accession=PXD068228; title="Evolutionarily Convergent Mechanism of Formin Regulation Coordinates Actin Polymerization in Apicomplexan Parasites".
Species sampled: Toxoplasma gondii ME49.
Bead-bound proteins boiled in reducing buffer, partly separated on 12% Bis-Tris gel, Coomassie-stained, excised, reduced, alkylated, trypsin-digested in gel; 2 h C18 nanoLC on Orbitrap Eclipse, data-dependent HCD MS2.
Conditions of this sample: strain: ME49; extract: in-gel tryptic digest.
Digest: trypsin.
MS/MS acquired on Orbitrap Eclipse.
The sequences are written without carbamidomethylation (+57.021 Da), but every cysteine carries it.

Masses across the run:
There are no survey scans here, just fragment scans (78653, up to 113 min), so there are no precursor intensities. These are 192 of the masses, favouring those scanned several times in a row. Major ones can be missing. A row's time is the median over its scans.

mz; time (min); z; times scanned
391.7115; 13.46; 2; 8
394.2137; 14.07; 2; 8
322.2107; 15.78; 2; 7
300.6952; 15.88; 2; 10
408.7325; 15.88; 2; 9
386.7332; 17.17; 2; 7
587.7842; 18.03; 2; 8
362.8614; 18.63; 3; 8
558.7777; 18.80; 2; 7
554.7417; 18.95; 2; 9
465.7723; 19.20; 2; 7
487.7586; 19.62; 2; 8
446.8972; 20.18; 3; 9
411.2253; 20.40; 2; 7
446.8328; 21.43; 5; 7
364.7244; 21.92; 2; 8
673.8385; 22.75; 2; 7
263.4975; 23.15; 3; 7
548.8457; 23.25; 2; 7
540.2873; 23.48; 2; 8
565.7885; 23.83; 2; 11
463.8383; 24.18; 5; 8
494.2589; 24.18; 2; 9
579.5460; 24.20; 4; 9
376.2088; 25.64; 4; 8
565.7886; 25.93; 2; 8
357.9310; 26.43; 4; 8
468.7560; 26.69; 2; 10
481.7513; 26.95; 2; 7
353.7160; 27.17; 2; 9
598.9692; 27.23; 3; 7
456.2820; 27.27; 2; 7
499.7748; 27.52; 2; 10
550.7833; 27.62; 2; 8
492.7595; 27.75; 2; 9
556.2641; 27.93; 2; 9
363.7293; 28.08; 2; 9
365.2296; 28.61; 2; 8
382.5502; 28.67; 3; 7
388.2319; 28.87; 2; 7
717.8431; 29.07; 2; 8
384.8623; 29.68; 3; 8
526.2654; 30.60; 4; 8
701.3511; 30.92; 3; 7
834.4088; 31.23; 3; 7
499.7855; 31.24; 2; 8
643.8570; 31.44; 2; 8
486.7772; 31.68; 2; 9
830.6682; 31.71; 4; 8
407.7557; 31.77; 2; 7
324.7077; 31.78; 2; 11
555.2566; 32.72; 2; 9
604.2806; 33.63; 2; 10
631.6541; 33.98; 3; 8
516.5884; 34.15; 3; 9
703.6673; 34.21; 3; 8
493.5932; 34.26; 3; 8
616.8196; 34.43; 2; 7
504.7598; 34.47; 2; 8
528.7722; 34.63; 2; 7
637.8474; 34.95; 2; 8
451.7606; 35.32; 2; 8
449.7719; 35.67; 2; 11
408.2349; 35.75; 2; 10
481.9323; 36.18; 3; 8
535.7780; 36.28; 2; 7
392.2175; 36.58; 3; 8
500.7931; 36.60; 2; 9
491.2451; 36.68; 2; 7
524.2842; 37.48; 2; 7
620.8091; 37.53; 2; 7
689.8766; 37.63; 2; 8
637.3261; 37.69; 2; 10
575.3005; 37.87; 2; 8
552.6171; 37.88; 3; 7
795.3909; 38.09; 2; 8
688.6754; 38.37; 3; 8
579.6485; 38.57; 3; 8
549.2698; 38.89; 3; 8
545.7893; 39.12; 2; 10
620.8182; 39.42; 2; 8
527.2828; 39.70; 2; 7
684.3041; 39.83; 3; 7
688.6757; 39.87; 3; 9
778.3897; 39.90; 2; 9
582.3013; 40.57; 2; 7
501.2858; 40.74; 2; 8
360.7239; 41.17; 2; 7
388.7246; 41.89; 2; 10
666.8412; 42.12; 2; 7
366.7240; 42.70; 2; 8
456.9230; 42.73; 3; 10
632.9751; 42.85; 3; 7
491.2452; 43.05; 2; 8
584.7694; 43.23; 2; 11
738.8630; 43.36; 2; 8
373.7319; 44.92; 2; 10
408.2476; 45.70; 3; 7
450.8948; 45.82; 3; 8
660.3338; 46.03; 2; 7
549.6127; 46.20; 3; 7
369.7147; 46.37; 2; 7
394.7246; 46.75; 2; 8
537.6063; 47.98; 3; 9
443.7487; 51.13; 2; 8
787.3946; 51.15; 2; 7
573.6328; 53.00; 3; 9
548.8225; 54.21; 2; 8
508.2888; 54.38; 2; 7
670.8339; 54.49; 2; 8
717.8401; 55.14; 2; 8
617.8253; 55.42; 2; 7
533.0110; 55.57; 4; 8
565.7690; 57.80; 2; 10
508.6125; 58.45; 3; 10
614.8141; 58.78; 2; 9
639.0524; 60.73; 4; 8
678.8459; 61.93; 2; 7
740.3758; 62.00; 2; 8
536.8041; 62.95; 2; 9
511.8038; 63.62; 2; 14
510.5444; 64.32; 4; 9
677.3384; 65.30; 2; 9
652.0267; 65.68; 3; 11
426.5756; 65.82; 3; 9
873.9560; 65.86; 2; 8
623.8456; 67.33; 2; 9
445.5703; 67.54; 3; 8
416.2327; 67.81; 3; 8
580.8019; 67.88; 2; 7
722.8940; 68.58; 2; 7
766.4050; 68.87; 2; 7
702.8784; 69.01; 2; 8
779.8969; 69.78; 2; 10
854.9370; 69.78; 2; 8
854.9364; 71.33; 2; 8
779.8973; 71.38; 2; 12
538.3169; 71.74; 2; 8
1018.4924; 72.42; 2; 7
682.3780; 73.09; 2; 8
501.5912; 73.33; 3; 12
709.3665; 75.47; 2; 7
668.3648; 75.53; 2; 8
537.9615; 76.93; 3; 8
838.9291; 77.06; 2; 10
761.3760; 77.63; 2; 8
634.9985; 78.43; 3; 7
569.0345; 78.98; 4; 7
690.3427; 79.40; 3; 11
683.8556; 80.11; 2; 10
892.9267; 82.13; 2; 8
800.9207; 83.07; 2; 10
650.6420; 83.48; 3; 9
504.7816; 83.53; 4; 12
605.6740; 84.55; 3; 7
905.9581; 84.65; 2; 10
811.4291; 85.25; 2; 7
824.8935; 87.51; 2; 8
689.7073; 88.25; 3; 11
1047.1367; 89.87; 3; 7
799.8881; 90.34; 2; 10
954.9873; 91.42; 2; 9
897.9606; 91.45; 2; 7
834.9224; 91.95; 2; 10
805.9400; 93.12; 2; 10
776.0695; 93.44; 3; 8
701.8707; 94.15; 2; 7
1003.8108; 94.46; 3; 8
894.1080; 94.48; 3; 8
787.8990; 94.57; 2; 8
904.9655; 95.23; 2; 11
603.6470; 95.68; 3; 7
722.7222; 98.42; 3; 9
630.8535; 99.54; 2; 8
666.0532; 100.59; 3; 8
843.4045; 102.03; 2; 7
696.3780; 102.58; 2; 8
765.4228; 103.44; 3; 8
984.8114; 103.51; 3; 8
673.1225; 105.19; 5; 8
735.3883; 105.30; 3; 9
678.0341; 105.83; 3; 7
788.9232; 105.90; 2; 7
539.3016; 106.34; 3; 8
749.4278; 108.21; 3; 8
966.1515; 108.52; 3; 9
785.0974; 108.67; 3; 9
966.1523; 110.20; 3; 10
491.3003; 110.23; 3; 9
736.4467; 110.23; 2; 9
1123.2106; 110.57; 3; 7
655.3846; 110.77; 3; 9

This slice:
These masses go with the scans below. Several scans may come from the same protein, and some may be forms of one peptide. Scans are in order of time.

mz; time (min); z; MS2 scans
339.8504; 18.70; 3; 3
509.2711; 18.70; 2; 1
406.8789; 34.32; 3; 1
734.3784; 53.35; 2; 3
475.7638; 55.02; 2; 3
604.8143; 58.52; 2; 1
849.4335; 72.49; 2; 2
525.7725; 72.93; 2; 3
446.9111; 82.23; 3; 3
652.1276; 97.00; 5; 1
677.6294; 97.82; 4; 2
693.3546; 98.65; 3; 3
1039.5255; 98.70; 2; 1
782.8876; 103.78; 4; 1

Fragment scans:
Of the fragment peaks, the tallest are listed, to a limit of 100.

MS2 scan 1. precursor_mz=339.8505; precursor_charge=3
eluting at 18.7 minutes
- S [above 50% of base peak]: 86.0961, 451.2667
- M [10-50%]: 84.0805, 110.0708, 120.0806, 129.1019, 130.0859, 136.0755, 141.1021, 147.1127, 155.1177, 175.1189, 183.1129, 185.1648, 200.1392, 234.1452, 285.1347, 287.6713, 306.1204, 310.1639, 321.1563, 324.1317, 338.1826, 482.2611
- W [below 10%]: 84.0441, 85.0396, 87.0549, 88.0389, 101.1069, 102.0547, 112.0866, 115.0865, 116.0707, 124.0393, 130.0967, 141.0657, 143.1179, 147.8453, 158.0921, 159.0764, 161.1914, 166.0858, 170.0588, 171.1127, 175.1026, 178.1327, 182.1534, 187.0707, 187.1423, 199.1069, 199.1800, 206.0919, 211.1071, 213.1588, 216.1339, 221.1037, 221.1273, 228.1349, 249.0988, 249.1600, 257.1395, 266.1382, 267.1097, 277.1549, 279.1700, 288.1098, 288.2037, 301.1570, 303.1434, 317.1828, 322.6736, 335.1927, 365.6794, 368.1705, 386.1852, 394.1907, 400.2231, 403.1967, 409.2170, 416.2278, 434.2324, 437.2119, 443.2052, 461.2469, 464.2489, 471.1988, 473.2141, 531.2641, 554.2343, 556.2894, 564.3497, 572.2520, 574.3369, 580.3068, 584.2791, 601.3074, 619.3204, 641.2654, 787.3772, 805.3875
What each peak is: {"y1": 147.1127, "y2": 234.1452, "y3": 335.1927, "y4": 482.2611, "y5": 619.3204, "y5++": 310.1639, "y7": 805.3875, "y7++": 403.1967, "b2": 213.1588, "y1-H2O": 129.1019, "y1-NH3": 130.0859, "y2-H2O": 216.1339, "y3-H2O": 317.1828, "y4-H2O": 464.2489, "y5-H2O": 601.3074, "y5-H2O++": 301.1570, "y6-H2O++": 365.6794, "y7-H2O": 787.3772, "y7-H2O++": 394.1907, "a2": 185.1648, "internal GEH-H2O": 306.1204, "internal GEH": 324.1317, "internal HFT-H2O": 368.1705, "internal HFT": 386.1852, "internal LGEH": 437.2119, "internal GEHF": 471.1988, "internal HFTS": 473.2141, "imm(E-H2O)": 84.0441, "imm(K-NH3)": 84.0805, "imm(L/I)": 86.0961, "imm(K)": 101.1069, "imm(E)": 102.0547, "imm(H)": 110.0708, "imm(F)": 120.0806}
Peptide call: VLGEHFTSK
Confidence in the match: 99%
From: Elongation factor 2 family protein (TGME49_286080, S8GGS4)

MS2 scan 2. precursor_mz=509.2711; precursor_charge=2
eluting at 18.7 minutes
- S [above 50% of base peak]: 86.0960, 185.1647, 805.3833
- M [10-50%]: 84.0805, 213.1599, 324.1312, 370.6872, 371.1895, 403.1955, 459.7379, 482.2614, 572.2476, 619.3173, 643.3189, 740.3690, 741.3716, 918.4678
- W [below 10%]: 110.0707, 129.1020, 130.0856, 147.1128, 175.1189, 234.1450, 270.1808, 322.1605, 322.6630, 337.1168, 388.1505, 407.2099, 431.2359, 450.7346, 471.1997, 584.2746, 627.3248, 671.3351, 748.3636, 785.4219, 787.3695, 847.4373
The same neutral mass as scan 1, at another charge and at about the same time. Shared peaks include that scan's b2, y1, y2, y4, y5, y7 and y7++.
What each peak is: {"y1": 147.1128, "y2": 234.1450, "y4": 482.2614, "y5": 619.3173, "y6": 748.3636, "y7": 805.3833, "y7++": 403.1955, "y8": 918.4678, "y8++": 459.7379, "b2": 213.1599, "b3": 270.1808, "y1-H2O": 129.1020, "y1-NH3": 130.0856, "y7-H2O": 787.3695, "y8-H2O++": 450.7346, "a2": 185.1647, "internal GEH": 324.1312, "internal GEHF": 471.1997, "imm(K-NH3)": 84.0805, "imm(L/I)": 86.0960, "imm(H)": 110.0707}
Peptide call: VLGEHFTSK
Confidence in the match: 99%
From: Elongation factor 2 family protein (TGME49_286080, S8GGS4)

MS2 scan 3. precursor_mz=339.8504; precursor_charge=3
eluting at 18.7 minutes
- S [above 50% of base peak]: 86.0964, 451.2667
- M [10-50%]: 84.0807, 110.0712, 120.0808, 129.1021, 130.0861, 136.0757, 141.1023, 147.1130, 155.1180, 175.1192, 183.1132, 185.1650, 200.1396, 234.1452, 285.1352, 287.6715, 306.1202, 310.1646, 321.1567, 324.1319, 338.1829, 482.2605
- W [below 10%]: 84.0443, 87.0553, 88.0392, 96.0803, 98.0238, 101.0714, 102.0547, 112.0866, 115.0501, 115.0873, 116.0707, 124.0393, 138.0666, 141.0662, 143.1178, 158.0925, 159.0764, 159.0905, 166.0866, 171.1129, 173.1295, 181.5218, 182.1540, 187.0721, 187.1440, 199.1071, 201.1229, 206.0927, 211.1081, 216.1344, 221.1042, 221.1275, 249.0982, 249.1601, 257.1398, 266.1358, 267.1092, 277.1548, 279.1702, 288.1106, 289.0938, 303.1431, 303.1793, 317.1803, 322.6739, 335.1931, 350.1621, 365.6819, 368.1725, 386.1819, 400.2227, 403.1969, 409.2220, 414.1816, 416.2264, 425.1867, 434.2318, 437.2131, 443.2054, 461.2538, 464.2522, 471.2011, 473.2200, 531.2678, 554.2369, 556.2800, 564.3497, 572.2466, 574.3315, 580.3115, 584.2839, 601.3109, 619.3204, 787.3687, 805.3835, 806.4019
The same precursor as scan 1 and at about the same time. The peaks in common include that scan's y1, y2, y3, y4, y5, y5++, y7 and y7++.
What each peak is: {"y1": 147.1130, "y2": 234.1452, "y3": 335.1931, "y4": 482.2605, "y5": 619.3204, "y5++": 310.1646, "y7": 805.3835, "y7++": 403.1969, "y1-H2O": 129.1021, "y1-NH3": 130.0861, "y2-H2O": 216.1344, "y3-H2O": 317.1803, "y4-H2O": 464.2522, "y5-H2O": 601.3109, "y6-H2O++": 365.6819, "y7-H2O": 787.3687, "a2": 185.1650, "internal GEH-H2O": 306.1202, "internal GEH": 324.1319, "internal HFT-H2O": 368.1725, "internal HFT": 386.1819, "internal LGEH": 437.2131, "internal GEHF": 471.2011, "imm(E-H2O)": 84.0443, "imm(K-NH3)": 84.0807, "imm(L/I)": 86.0964, "imm(E)": 102.0547, "imm(H)": 110.0712, "imm(F)": 120.0808}
Peptide call: VLGEHFTSK
Confidence in the match: 99%
From: Elongation factor 2 family protein (TGME49_286080, S8GGS4)

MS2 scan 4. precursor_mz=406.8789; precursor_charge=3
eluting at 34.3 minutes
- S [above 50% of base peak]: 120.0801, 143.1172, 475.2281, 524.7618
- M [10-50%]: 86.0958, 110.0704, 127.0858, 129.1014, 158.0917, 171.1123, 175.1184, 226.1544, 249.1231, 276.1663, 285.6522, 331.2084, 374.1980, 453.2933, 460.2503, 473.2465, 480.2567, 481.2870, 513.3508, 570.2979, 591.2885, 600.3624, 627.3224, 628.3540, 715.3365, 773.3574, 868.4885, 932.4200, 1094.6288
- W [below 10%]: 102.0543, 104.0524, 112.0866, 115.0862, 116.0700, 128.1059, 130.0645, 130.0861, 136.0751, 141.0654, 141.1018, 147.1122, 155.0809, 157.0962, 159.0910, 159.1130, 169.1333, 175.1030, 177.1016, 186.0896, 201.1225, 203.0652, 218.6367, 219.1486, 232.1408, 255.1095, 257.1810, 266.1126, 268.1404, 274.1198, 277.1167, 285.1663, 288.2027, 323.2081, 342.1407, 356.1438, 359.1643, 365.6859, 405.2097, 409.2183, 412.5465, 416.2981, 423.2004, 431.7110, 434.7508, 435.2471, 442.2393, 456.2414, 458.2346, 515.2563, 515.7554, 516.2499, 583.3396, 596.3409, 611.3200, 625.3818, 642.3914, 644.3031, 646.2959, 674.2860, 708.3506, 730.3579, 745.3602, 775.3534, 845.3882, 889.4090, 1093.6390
What each peak is: {"y1": 175.1184, "y2": 276.1663, "y3": 405.2097, "y4": 591.2885, "y5++": 374.1980, "y6++": 431.7110, "y7++": 475.2281, "y8++": 524.7618, "b2": 171.1123, "y1-NH3": 158.0917, "y5-NH3": 730.3579, "y5-NH3++": 365.6859, "y6-NH3": 845.3882, "y6-NH3++": 423.2004, "y7-NH3": 932.4200, "y8-H2O++": 515.7554, "y8-NH3++": 516.2499, "b6-NH3": 611.3200, "a2": 143.1172, "internal SD": 203.0652, "internal SDR": 359.1643, "internal VSDR": 458.2346, "imm(L/I)": 86.0958, "imm(E)": 102.0543, "imm(R-NH3)": 112.0866, "imm(W)": 159.0910}
Peptide call: GLVSDRWETR
Confidence in the match: 99%
From: Elongation factor 2 family protein (TGME49_286080, S8GGS4)

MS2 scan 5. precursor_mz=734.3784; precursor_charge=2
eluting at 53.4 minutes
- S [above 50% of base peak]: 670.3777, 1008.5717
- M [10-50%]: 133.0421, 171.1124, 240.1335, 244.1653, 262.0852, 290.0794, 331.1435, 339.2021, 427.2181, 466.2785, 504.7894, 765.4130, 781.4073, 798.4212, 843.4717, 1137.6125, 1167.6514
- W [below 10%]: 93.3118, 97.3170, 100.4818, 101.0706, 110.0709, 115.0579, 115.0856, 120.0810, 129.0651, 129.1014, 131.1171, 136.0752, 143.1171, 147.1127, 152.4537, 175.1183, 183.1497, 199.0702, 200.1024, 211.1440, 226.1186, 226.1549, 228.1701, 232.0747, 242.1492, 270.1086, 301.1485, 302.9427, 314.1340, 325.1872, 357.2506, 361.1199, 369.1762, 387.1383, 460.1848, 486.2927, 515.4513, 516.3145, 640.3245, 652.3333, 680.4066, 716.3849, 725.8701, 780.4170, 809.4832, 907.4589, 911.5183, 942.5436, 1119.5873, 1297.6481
What each peak is: {"y1": 147.1127, "y2": 244.1653, "y3": 357.2506, "y4": 486.2927, "y6": 670.3777, "y8": 911.5183, "y9": 1008.5717, "y9++": 504.7894, "y10": 1137.6125, "y11": 1297.6481, "b2": 171.1124, "b3": 331.1435, "b4": 460.1848, "y1-H2O": 129.1014, "y2-H2O": 226.1549, "y7-H2O": 780.4170, "y7-NH3": 781.4073, "y11-H2O++": 640.3245, "a2": 143.1171, "parent-NH3++": 725.8701, "internal PL-CO": 183.1497, "internal PL": 211.1440, "internal QP": 226.1186, "internal AC": 232.0747, "internal LQ": 242.1492, "internal CE-CO": 262.0852, "internal CE": 290.0794, "internal PSE": 314.1340, "internal PLQ": 339.2021, "internal ACE": 361.1199, "internal PSEL": 427.2181, "internal PLQPSE": 652.3333, "imm(Q)": 101.0706, "imm(C(cam))": 133.0421}
Peptide call: VACEPLQPSELPK
Confidence in the match: 99%
From: Elongation factor 2 family protein (TGME49_286080, S8GGS4)

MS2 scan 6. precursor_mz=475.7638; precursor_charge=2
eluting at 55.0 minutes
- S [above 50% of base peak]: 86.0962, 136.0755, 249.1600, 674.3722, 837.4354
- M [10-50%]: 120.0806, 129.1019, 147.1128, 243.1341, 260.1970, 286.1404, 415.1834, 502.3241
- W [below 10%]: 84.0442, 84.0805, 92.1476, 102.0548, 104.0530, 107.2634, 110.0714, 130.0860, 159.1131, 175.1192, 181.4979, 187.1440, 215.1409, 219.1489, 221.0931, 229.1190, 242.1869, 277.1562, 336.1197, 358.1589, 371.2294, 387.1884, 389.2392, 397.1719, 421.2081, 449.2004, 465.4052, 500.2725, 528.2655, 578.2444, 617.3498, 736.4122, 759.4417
What each peak is: {"y1": 147.1128, "y2": 260.1970, "y3": 389.2392, "y4": 502.3241, "y5": 617.3498, "y6": 674.3722, "y7": 837.4354, "b2": 277.1562, "b4": 449.2004, "y1-H2O": 129.1019, "y1-NH3": 130.0860, "y2-H2O": 242.1869, "y3-H2O": 371.2294, "a2": 249.1600, "a4": 421.2081, "internal LE-CO": 215.1409, "internal YG": 221.0931, "internal DL": 229.1190, "internal LE": 243.1341, "internal GDL": 286.1404, "internal YGD": 336.1197, "internal DLE": 358.1589, "internal GDLE": 415.1834, "imm(E-H2O)": 84.0442, "imm(K-NH3)": 84.0805, "imm(L/I)": 86.0962, "imm(E)": 102.0548, "imm(Y)": 136.0755}
Peptide call: LYGDLELK
Confidence in the match: 99%
From: Elongation factor 2 family protein (TGME49_286080, S8GGS4)

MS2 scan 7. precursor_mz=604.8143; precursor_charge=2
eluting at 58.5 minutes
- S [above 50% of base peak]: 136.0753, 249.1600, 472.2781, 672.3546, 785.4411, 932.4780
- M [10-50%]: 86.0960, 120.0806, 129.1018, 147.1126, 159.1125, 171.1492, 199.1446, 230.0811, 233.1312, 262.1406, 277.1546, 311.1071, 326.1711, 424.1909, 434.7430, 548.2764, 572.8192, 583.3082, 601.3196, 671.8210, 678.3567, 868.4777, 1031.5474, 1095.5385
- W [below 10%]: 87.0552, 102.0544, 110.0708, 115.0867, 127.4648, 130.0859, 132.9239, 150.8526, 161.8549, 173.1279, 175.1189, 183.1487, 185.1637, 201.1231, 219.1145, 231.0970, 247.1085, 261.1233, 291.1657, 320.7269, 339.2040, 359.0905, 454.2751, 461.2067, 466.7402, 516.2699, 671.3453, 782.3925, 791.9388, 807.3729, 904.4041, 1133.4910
What each peak is: {"y1": 147.1126, "y2": 262.1406, "y4": 472.2781, "y5": 601.3196, "y6": 672.3546, "y7": 785.4411, "y8": 932.4780, "y8++": 466.7402, "y9": 1095.5385, "y9++": 548.2764, "b2": 277.1546, "b3": 424.1909, "y1-H2O": 129.1018, "y1-NH3": 130.0859, "y5-H2O": 583.3082, "y8-CH4SO": 868.4777, "y8-CH4SO++": 434.7430, "y9-CH4SO": 1031.5474, "a2": 249.1600, "parent-CH4SO++": 572.8192, "internal YM[Oxidation]": 311.1071, "internal PLD": 326.1711, "internal M[Oxidation]LAE": 461.2067, "imm(L/I)": 86.0960, "imm(E)": 102.0544, "imm(Y)": 136.0753}
Peptide call: IYM[Oxidation]LAEPLDK
Confidence in the match: 99%
From: Elongation factor 2 family protein (TGME49_286080, S8GGS4)

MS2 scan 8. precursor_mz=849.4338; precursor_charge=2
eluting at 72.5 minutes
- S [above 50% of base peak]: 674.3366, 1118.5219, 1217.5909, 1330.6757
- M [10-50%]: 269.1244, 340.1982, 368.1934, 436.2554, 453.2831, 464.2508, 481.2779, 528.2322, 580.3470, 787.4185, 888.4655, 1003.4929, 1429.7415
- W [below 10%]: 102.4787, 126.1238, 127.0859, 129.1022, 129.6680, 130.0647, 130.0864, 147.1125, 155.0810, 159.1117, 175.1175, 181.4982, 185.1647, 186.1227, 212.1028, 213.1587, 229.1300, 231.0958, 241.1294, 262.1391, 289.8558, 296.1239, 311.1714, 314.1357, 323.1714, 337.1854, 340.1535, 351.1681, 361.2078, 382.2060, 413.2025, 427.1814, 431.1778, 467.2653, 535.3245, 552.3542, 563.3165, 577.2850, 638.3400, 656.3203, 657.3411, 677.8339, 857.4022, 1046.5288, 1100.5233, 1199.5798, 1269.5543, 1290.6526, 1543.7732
What each peak is: {"y1": 147.1125, "y2": 262.1391, "y3": 361.2078, "y5": 577.2850, "y6": 674.3366, "y7": 787.4185, "y8": 888.4655, "y9": 1003.4929, "y10": 1118.5219, "y11": 1217.5909, "y12": 1330.6757, "y13": 1429.7415, "y14": 1543.7732, "b2": 155.0810, "b3": 269.1244, "b4": 368.1934, "b5": 481.2779, "b6": 580.3470, "y1-H2O": 129.1022, "y1-NH3": 130.0864, "y6-H2O": 656.3203, "y11-H2O": 1199.5798, "b4-NH3": 351.1681, "b5-NH3": 464.2508, "b6-NH3": 563.3165, "a2": 127.0859, "a3": 241.1294, "a4": 340.1982, "a5": 453.2831, "a6": 552.3542, "internal VL-CO": 185.1647, "internal PN": 212.1028, "internal VL": 213.1587, "internal PSE-H2O": 296.1239, "internal PNV": 311.1714, "internal PSE": 314.1357, "internal PSEV": 413.2025, "internal VDDT": 431.1778, "internal PSEVD": 528.2322}
Peptide call: GPNVLVDDTLPSEVDK
Confidence in the match: 99%
From: Elongation factor 2 family protein (TGME49_286080, S8GGS4)

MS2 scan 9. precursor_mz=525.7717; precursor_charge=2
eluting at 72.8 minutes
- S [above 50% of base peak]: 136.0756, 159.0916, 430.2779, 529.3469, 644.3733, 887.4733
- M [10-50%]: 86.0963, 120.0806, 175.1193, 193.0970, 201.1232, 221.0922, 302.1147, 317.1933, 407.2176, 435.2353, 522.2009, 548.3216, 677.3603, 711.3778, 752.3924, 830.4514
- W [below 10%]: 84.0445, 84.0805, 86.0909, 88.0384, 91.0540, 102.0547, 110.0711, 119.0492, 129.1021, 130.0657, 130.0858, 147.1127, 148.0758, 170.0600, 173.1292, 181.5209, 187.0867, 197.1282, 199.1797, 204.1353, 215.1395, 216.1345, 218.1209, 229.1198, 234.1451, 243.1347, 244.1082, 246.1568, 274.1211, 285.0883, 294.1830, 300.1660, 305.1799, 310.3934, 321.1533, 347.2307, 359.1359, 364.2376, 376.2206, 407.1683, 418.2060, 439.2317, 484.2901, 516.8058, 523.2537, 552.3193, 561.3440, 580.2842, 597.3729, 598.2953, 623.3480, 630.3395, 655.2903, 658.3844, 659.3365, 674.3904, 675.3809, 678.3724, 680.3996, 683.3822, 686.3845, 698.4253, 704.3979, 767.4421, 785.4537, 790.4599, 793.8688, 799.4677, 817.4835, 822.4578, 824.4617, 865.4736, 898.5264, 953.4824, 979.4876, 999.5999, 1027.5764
What each peak is: {"y1": 175.1193, "y2": 246.1568, "y3": 317.1933, "y4": 430.2779, "y5": 529.3469, "y6": 644.3733, "y7": 830.4514, "y8": 887.4733, "b2": 221.0922, "b3": 407.1683, "b4": 522.2009, "y3-NH3": 300.1660, "y7-NH3++": 407.2176, "y8-H2O++": 435.2353, "a2": 193.0970, "internal GW": 244.1082, "internal WD-CO": 274.1211, "internal WD": 302.1147, "internal GWD": 359.1359, "imm(L/I)": 86.0963, "imm(D)": 88.0384, "imm(Y)": 136.0756, "imm(W)": 159.0916}
Peptide call: YGWDVLAAR
Confidence in the match: 99%
From: Elongation factor 2 family protein (TGME49_286080, S8GGS4)
Probably mixed in: VREVLTSLELPYR, charge 3, m/z 525.64; its peaks: b4 484.2901, y4 548.3216, b5 597.3729, y5 677.3603, b6 698.4253, b7 785.4537, b9 1027.5764

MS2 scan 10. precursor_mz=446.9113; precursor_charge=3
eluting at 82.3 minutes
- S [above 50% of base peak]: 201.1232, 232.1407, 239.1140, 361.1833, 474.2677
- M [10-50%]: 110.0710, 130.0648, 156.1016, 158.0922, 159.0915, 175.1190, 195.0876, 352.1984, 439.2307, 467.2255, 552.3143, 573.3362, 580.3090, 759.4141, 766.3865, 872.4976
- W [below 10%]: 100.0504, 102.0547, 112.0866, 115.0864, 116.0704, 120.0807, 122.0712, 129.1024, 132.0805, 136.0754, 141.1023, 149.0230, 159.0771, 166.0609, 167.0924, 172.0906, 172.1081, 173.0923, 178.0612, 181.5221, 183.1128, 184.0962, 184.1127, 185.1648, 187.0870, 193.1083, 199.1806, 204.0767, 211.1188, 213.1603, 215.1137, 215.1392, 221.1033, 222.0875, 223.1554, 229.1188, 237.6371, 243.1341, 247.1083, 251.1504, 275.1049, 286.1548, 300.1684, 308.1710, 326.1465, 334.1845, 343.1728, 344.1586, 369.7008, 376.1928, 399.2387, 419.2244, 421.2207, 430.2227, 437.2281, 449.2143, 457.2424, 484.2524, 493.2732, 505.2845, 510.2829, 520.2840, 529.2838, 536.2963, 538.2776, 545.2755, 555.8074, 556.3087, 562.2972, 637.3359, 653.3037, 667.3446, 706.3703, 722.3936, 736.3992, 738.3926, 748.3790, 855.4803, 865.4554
What each peak is: {"y1": 175.1190, "y2": 232.1407, "y3": 361.1833, "y4": 474.2677, "y4++": 237.6371, "y5": 573.3362, "y6": 759.4141, "y7": 872.4976, "y8++": 505.2845, "y9++": 555.8074, "b2": 229.1188, "b4": 467.2255, "b5": 580.3090, "b6": 766.3865, "b7": 865.4554, "y1-NH3": 158.0922, "y2-NH3": 215.1137, "y3-H2O": 343.1728, "y3-NH3": 344.1586, "y3-H2O++": 172.0906, "y4-NH3": 457.2424, "y5-NH3": 556.3087, "y7-NH3": 855.4803, "b4-H2O": 449.2143, "b5-H2O": 562.2972, "b6-H2O": 748.3790, "a2": 201.1232, "a4": 439.2307, "a5": 552.3143, "a6": 738.3926, "internal VL-CO": 185.1648, "internal TH-CO": 211.1188, "internal VL": 213.1603, "internal IT": 215.1392, "internal TH-H2O": 221.1033, "internal HL-CO": 223.1554, "internal TH": 239.1140, "internal LE": 243.1341, "internal HL": 251.1504, "internal WV": 286.1548, "internal LW": 300.1684, "internal ITH": 352.1984, "internal LWV": 399.2387, "internal HLW": 437.2281, "internal HLWV": 536.2963, "internal THLW": 538.2776, "imm(E)": 102.0547, "imm(H)": 110.0710, "imm(R-NH3)": 112.0866, "imm(W)": 159.0915}
Peptide call: DITHLWVLEGR
Confidence in the match: 99%
From: Elongation factor 2 family protein (TGME49_286080, S8GGS4)

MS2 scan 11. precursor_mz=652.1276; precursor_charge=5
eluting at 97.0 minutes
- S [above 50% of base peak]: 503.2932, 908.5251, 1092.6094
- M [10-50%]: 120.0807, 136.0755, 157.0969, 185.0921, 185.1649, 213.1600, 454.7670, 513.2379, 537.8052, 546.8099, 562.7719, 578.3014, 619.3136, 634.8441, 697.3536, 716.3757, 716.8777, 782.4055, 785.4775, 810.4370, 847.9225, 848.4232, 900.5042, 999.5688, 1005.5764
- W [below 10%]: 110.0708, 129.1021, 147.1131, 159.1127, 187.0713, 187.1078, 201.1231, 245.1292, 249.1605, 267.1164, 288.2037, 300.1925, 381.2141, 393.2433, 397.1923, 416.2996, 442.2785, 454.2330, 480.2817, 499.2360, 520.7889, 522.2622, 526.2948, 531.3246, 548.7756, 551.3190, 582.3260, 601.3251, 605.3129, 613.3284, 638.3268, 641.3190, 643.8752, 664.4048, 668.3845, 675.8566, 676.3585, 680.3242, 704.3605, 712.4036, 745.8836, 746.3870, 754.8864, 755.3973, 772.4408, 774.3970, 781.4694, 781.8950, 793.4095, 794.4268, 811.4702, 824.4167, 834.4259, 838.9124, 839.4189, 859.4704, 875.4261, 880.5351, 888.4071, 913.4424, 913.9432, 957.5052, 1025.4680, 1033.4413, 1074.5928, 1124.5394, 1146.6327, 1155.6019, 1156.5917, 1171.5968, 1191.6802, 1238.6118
What each peak is: {"y1": 147.1131, "y3": 416.2996, "y4": 531.3246, "y5": 668.3845, "y6": 781.4694, "y7": 880.5351, "y8++": 520.7889, "y9": 1155.6019, "y9++": 578.3014, "y10++": 634.8441, "y11++": 716.3757, "y12++": 781.8950, "b8": 888.4071, "b9": 1025.4680, "b9++": 513.2379, "b10": 1124.5394, "b10++": 562.7719, "b11++": 619.3136, "b12++": 675.8566, "b13++": 704.3605, "b14++": 754.8864, "b16++": 847.9225, "b17++": 913.4424, "y1-H2O": 129.1021, "b14-H2O++": 745.8836, "b15-H2O++": 774.3970, "b16-H2O++": 838.9124, "imm(H)": 110.0708, "imm(Y)": 136.0755, "b12++ 13C": 676.3585, "y11++ 13C": 716.8777, "b14-H2O++ 13C": 746.3870, "b16-H2O++ 13C": 839.4189, "b16++ 13C": 848.4232, "b17++ 13C": 913.9432}
Peptide call: TRVEESGEHVILGTGEMYLDCVLHDLRK
Confidence in the match: 99%
From: Elongation factor 2 family protein (TGME49_286080, S8GGS4)
Probably mixed in: LVSPPFIAVFSK, charge 2, m/z 652.88; its peaks: b2 213.1600, b3 300.1925, y3 381.2141, y4 480.2817, y5 551.3190, y6 664.4048, y7 811.4702, y8 908.5251, y9 1005.5764, y10 1092.6094, y11 1191.6802

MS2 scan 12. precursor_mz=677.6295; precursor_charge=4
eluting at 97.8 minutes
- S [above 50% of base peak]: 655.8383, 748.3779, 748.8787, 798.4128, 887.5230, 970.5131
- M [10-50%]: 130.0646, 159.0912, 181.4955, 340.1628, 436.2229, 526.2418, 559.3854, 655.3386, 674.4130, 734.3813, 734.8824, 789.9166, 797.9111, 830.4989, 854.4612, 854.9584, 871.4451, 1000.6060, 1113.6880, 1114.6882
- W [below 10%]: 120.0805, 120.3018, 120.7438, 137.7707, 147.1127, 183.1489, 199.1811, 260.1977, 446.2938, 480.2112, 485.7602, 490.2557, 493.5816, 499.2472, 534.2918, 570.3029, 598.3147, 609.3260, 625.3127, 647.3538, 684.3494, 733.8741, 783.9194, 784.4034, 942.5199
What each peak is: {"y1": 147.1127, "y2": 260.1977, "y4": 446.2938, "y5": 559.3854, "y6": 674.4130, "y8": 830.4989, "y9": 887.5230, "y10": 1000.6060, "y11": 1113.6880, "b5": 647.3538, "b6": 734.3813, "b7": 871.4451, "b7++": 436.2229, "b8": 970.5131, "b8++": 485.7602, "b9++": 534.2918, "b11++": 598.3147, "b12++": 655.3386, "b13++": 748.3779, "b13+++": 499.2472, "b14++": 797.9111, "b15++": 854.4612, "a8": 942.5199, "internal PAGN": 340.1628, "internal PAGNW": 526.2418, "internal PAGNWV": 625.3127, "imm(W)": 159.0912, "b12++ 13C": 655.8383, "b13++ 13C": 748.8787, "b14++ 13C": 798.4128, "y11 13C": 1114.6882}
Peptide call: YRVEVSHVPAGNWVLIGGVDLSVLK
Confidence in the match: 99%
From: Elongation factor 2 family protein (TGME49_286080, S8GGS4)

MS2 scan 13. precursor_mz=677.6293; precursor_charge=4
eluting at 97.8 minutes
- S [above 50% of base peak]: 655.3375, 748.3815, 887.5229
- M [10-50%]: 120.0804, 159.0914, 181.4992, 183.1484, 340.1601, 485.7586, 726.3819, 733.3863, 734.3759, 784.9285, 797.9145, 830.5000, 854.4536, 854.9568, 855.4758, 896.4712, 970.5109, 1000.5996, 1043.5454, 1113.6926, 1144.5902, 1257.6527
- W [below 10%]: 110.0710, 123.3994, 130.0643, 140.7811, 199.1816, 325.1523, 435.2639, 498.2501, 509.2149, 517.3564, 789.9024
The same precursor as scan 12 and at about the same time. Shared peaks include that scan's b12++, b13++, b14++, b15++, y8, y9, y10 and y11.
What each peak is: {"y8": 830.5000, "y9": 887.5229, "y10": 1000.5996, "y11": 1113.6926, "b6": 734.3759, "b8": 970.5109, "b8++": 485.7586, "b12++": 655.3375, "b13++": 748.3815, "b14++": 797.9145, "b15++": 854.4536, "y9-H2O++": 435.2639, "internal PAGN": 340.1601, "imm(H)": 110.0710, "imm(W)": 159.0914, "b15++ 13C": 854.9568}
Peptide call: YRVEVSHVPAGNWVLIGGVDLSVLK
Confidence in the match: 90%
From: Elongation factor 2 family protein (TGME49_286080, S8GGS4)

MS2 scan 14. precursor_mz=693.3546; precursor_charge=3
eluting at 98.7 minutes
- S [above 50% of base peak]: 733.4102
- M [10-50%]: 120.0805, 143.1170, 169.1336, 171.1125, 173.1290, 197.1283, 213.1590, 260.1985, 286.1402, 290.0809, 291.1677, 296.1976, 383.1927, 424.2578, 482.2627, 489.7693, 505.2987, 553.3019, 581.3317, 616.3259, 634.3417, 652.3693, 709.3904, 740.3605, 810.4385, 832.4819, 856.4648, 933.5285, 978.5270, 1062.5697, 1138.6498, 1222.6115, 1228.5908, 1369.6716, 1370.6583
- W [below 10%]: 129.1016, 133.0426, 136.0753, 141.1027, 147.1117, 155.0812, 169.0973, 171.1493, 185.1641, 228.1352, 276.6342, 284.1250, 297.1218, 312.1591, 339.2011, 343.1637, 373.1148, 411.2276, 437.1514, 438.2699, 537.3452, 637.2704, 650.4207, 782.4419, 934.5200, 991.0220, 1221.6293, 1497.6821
What each peak is: {"y1": 147.1117, "y2": 260.1985, "y5": 505.2987, "y6": 634.3417, "y7": 733.4102, "y8": 832.4819, "y9": 933.5285, "y10": 1062.5697, "y11": 1222.6115, "y12": 1369.6716, "b2": 171.1125, "b3": 286.1402, "b4": 383.1927, "b5": 482.2627, "b6": 581.3317, "b7": 709.3904, "b8": 856.4648, "y1-H2O": 129.1016, "y6-H2O": 616.3259, "y13-H2O++": 740.3605, "a2": 143.1170, "internal PV-CO": 169.1336, "internal PV": 197.1283, "internal VQ": 228.1352, "internal ADP": 284.1250, "internal CE": 290.0809, "internal PVV": 296.1976, "internal DPV": 312.1591, "internal DPVV": 411.2276, "internal PVVQ": 424.2578, "internal FCE": 437.1514, "imm(F)": 120.0805, "imm(C(cam))": 133.0426}
Peptide call: VADPVVQFCETVVESSALK
Confidence in the match: 99%
From: Elongation factor 2 family protein (TGME49_286080, S8GGS4)

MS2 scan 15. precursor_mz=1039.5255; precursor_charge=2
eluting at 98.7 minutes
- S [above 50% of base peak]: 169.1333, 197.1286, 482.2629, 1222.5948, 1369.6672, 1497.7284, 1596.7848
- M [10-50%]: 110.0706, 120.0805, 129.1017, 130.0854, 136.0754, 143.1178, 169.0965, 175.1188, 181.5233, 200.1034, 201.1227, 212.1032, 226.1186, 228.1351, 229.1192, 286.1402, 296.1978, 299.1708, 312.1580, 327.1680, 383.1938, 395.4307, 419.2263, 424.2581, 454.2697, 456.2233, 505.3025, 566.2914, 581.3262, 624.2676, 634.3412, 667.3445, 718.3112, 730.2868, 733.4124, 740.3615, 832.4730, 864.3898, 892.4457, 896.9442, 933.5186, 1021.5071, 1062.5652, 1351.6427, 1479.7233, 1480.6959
The same neutral mass as scan 14, at another charge and at about the same time. Shared peaks include scan 14's y5, y6, y7, y8, y9, y10, y11 and y12.
What each peak is: {"y5": 505.3025, "y6": 634.3412, "y7": 733.4124, "y8": 832.4730, "y9": 933.5186, "y10": 1062.5652, "y11": 1222.5948, "y12": 1369.6672, "y13": 1497.7284, "y14": 1596.7848, "y16++": 896.9442, "b3": 286.1402, "b4": 383.1938, "b5": 482.2629, "b6": 581.3262, "y1-H2O": 129.1017, "y1-NH3": 130.0854, "y12-H2O": 1351.6427, "y13-H2O": 1479.7233, "y13-NH3": 1480.6959, "y13-H2O++": 740.3615, "a2": 143.1178, "a5": 454.2697, "internal PV-CO": 169.1333, "internal PV": 197.1286, "internal TV": 201.1227, "internal VQ": 228.1351, "internal VE": 229.1192, "internal PVV": 296.1978, "internal DPV": 312.1580, "internal PVVQ": 424.2581, "imm(F)": 120.0805}
Peptide call: VADPVVQFCETVVESSALK
Confidence in the match: 99%
From: Elongation factor 2 family protein (TGME49_286080, S8GGS4)

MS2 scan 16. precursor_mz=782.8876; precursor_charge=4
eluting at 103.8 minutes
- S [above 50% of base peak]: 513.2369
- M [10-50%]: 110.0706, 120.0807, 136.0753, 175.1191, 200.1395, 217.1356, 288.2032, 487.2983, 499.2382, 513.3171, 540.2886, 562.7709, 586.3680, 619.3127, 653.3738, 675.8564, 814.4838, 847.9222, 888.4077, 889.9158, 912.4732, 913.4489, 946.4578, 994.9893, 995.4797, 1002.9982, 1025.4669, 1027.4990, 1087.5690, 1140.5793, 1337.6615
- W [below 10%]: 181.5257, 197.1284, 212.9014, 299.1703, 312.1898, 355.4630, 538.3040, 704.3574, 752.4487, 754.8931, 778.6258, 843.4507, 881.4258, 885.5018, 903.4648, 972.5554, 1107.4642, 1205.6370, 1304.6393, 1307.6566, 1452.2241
Relative to scan 11, this peptide measures about 128.08 Da lighter. The peaks in common include scan 11's b9, b9++, b10++, b11++, b12++, b14++, b16++ and b17++. Moved by the same mass: that scan's y6 to 653.3738 (y5 here), y7 to 752.4487 (y6 here), y9 to 1027.4990 (y8 here).
What each peak is: {"y1": 175.1191, "y2": 288.2032, "y4": 540.2886, "y5": 653.3738, "y6": 752.4487, "y7": 912.4732, "y8": 1027.4990, "y9": 1140.5793, "y15++": 889.9158, "y16++": 946.4578, "y17++": 1002.9982, "b8": 888.4077, "b9": 1025.4669, "b9++": 513.2369, "b10++": 562.7709, "b11++": 619.3127, "b12++": 675.8564, "b14++": 754.8931, "b16++": 847.9222, "b17++": 913.4489, "parent-NH3++++": 778.6258, "imm(H)": 110.0706, "imm(Y)": 136.0753}
Peptide call: TRVEESGEHVILGTGEMYLDCVLHDLR
Confidence in the match: 99%
From: Elongation factor 2 family protein (TGME49_286080, S8GGS4)

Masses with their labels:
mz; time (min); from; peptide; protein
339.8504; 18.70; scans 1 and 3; VLGEHFTSK; Elongation factor 2 family protein (S8GGS4)
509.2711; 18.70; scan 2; VLGEHFTSK; Elongation factor 2 family protein (S8GGS4)
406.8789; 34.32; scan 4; GLVSDRWETR; Elongation factor 2 family protein (S8GGS4)
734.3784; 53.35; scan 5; VACEPLQPSELPK; Elongation factor 2 family protein (S8GGS4)
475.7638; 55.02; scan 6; LYGDLELK; Elongation factor 2 family protein (S8GGS4)
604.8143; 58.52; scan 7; IYM[Oxidation]LAEPLDK; Elongation factor 2 family protein (S8GGS4)
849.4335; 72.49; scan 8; GPNVLVDDTLPSEVDK; Elongation factor 2 family protein (S8GGS4)
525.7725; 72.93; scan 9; YGWDVLAAR; Elongation factor 2 family protein (S8GGS4)
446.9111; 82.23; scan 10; DITHLWVLEGR; Elongation factor 2 family protein (S8GGS4)
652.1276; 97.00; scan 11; TRVEESGEHVILGTGEMYLDCVLHDLRK; Elongation factor 2 family protein (S8GGS4)
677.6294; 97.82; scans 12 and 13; YRVEVSHVPAGNWVLIGGVDLSVLK; Elongation factor 2 family protein (S8GGS4)
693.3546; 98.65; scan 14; VADPVVQFCETVVESSALK; Elongation factor 2 family protein (S8GGS4)
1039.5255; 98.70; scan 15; VADPVVQFCETVVESSALK; Elongation factor 2 family protein (S8GGS4)
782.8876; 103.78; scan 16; TRVEESGEHVILGTGEMYLDCVLHDLR; Elongation factor 2 family protein (S8GGS4)

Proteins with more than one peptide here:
- Scans 1, 2, 3, 4, 5, 6, 7, 8, 9, 10, 11, 12, 13, 14, 15 and 16: 12 peptides of Elongation factor 2 family protein (TGME49_286080, S8GGS4). These scans cover residues 565-600, 629-641, 658-712, 724-733, 742-769 and 780-795 of its 1008 residues.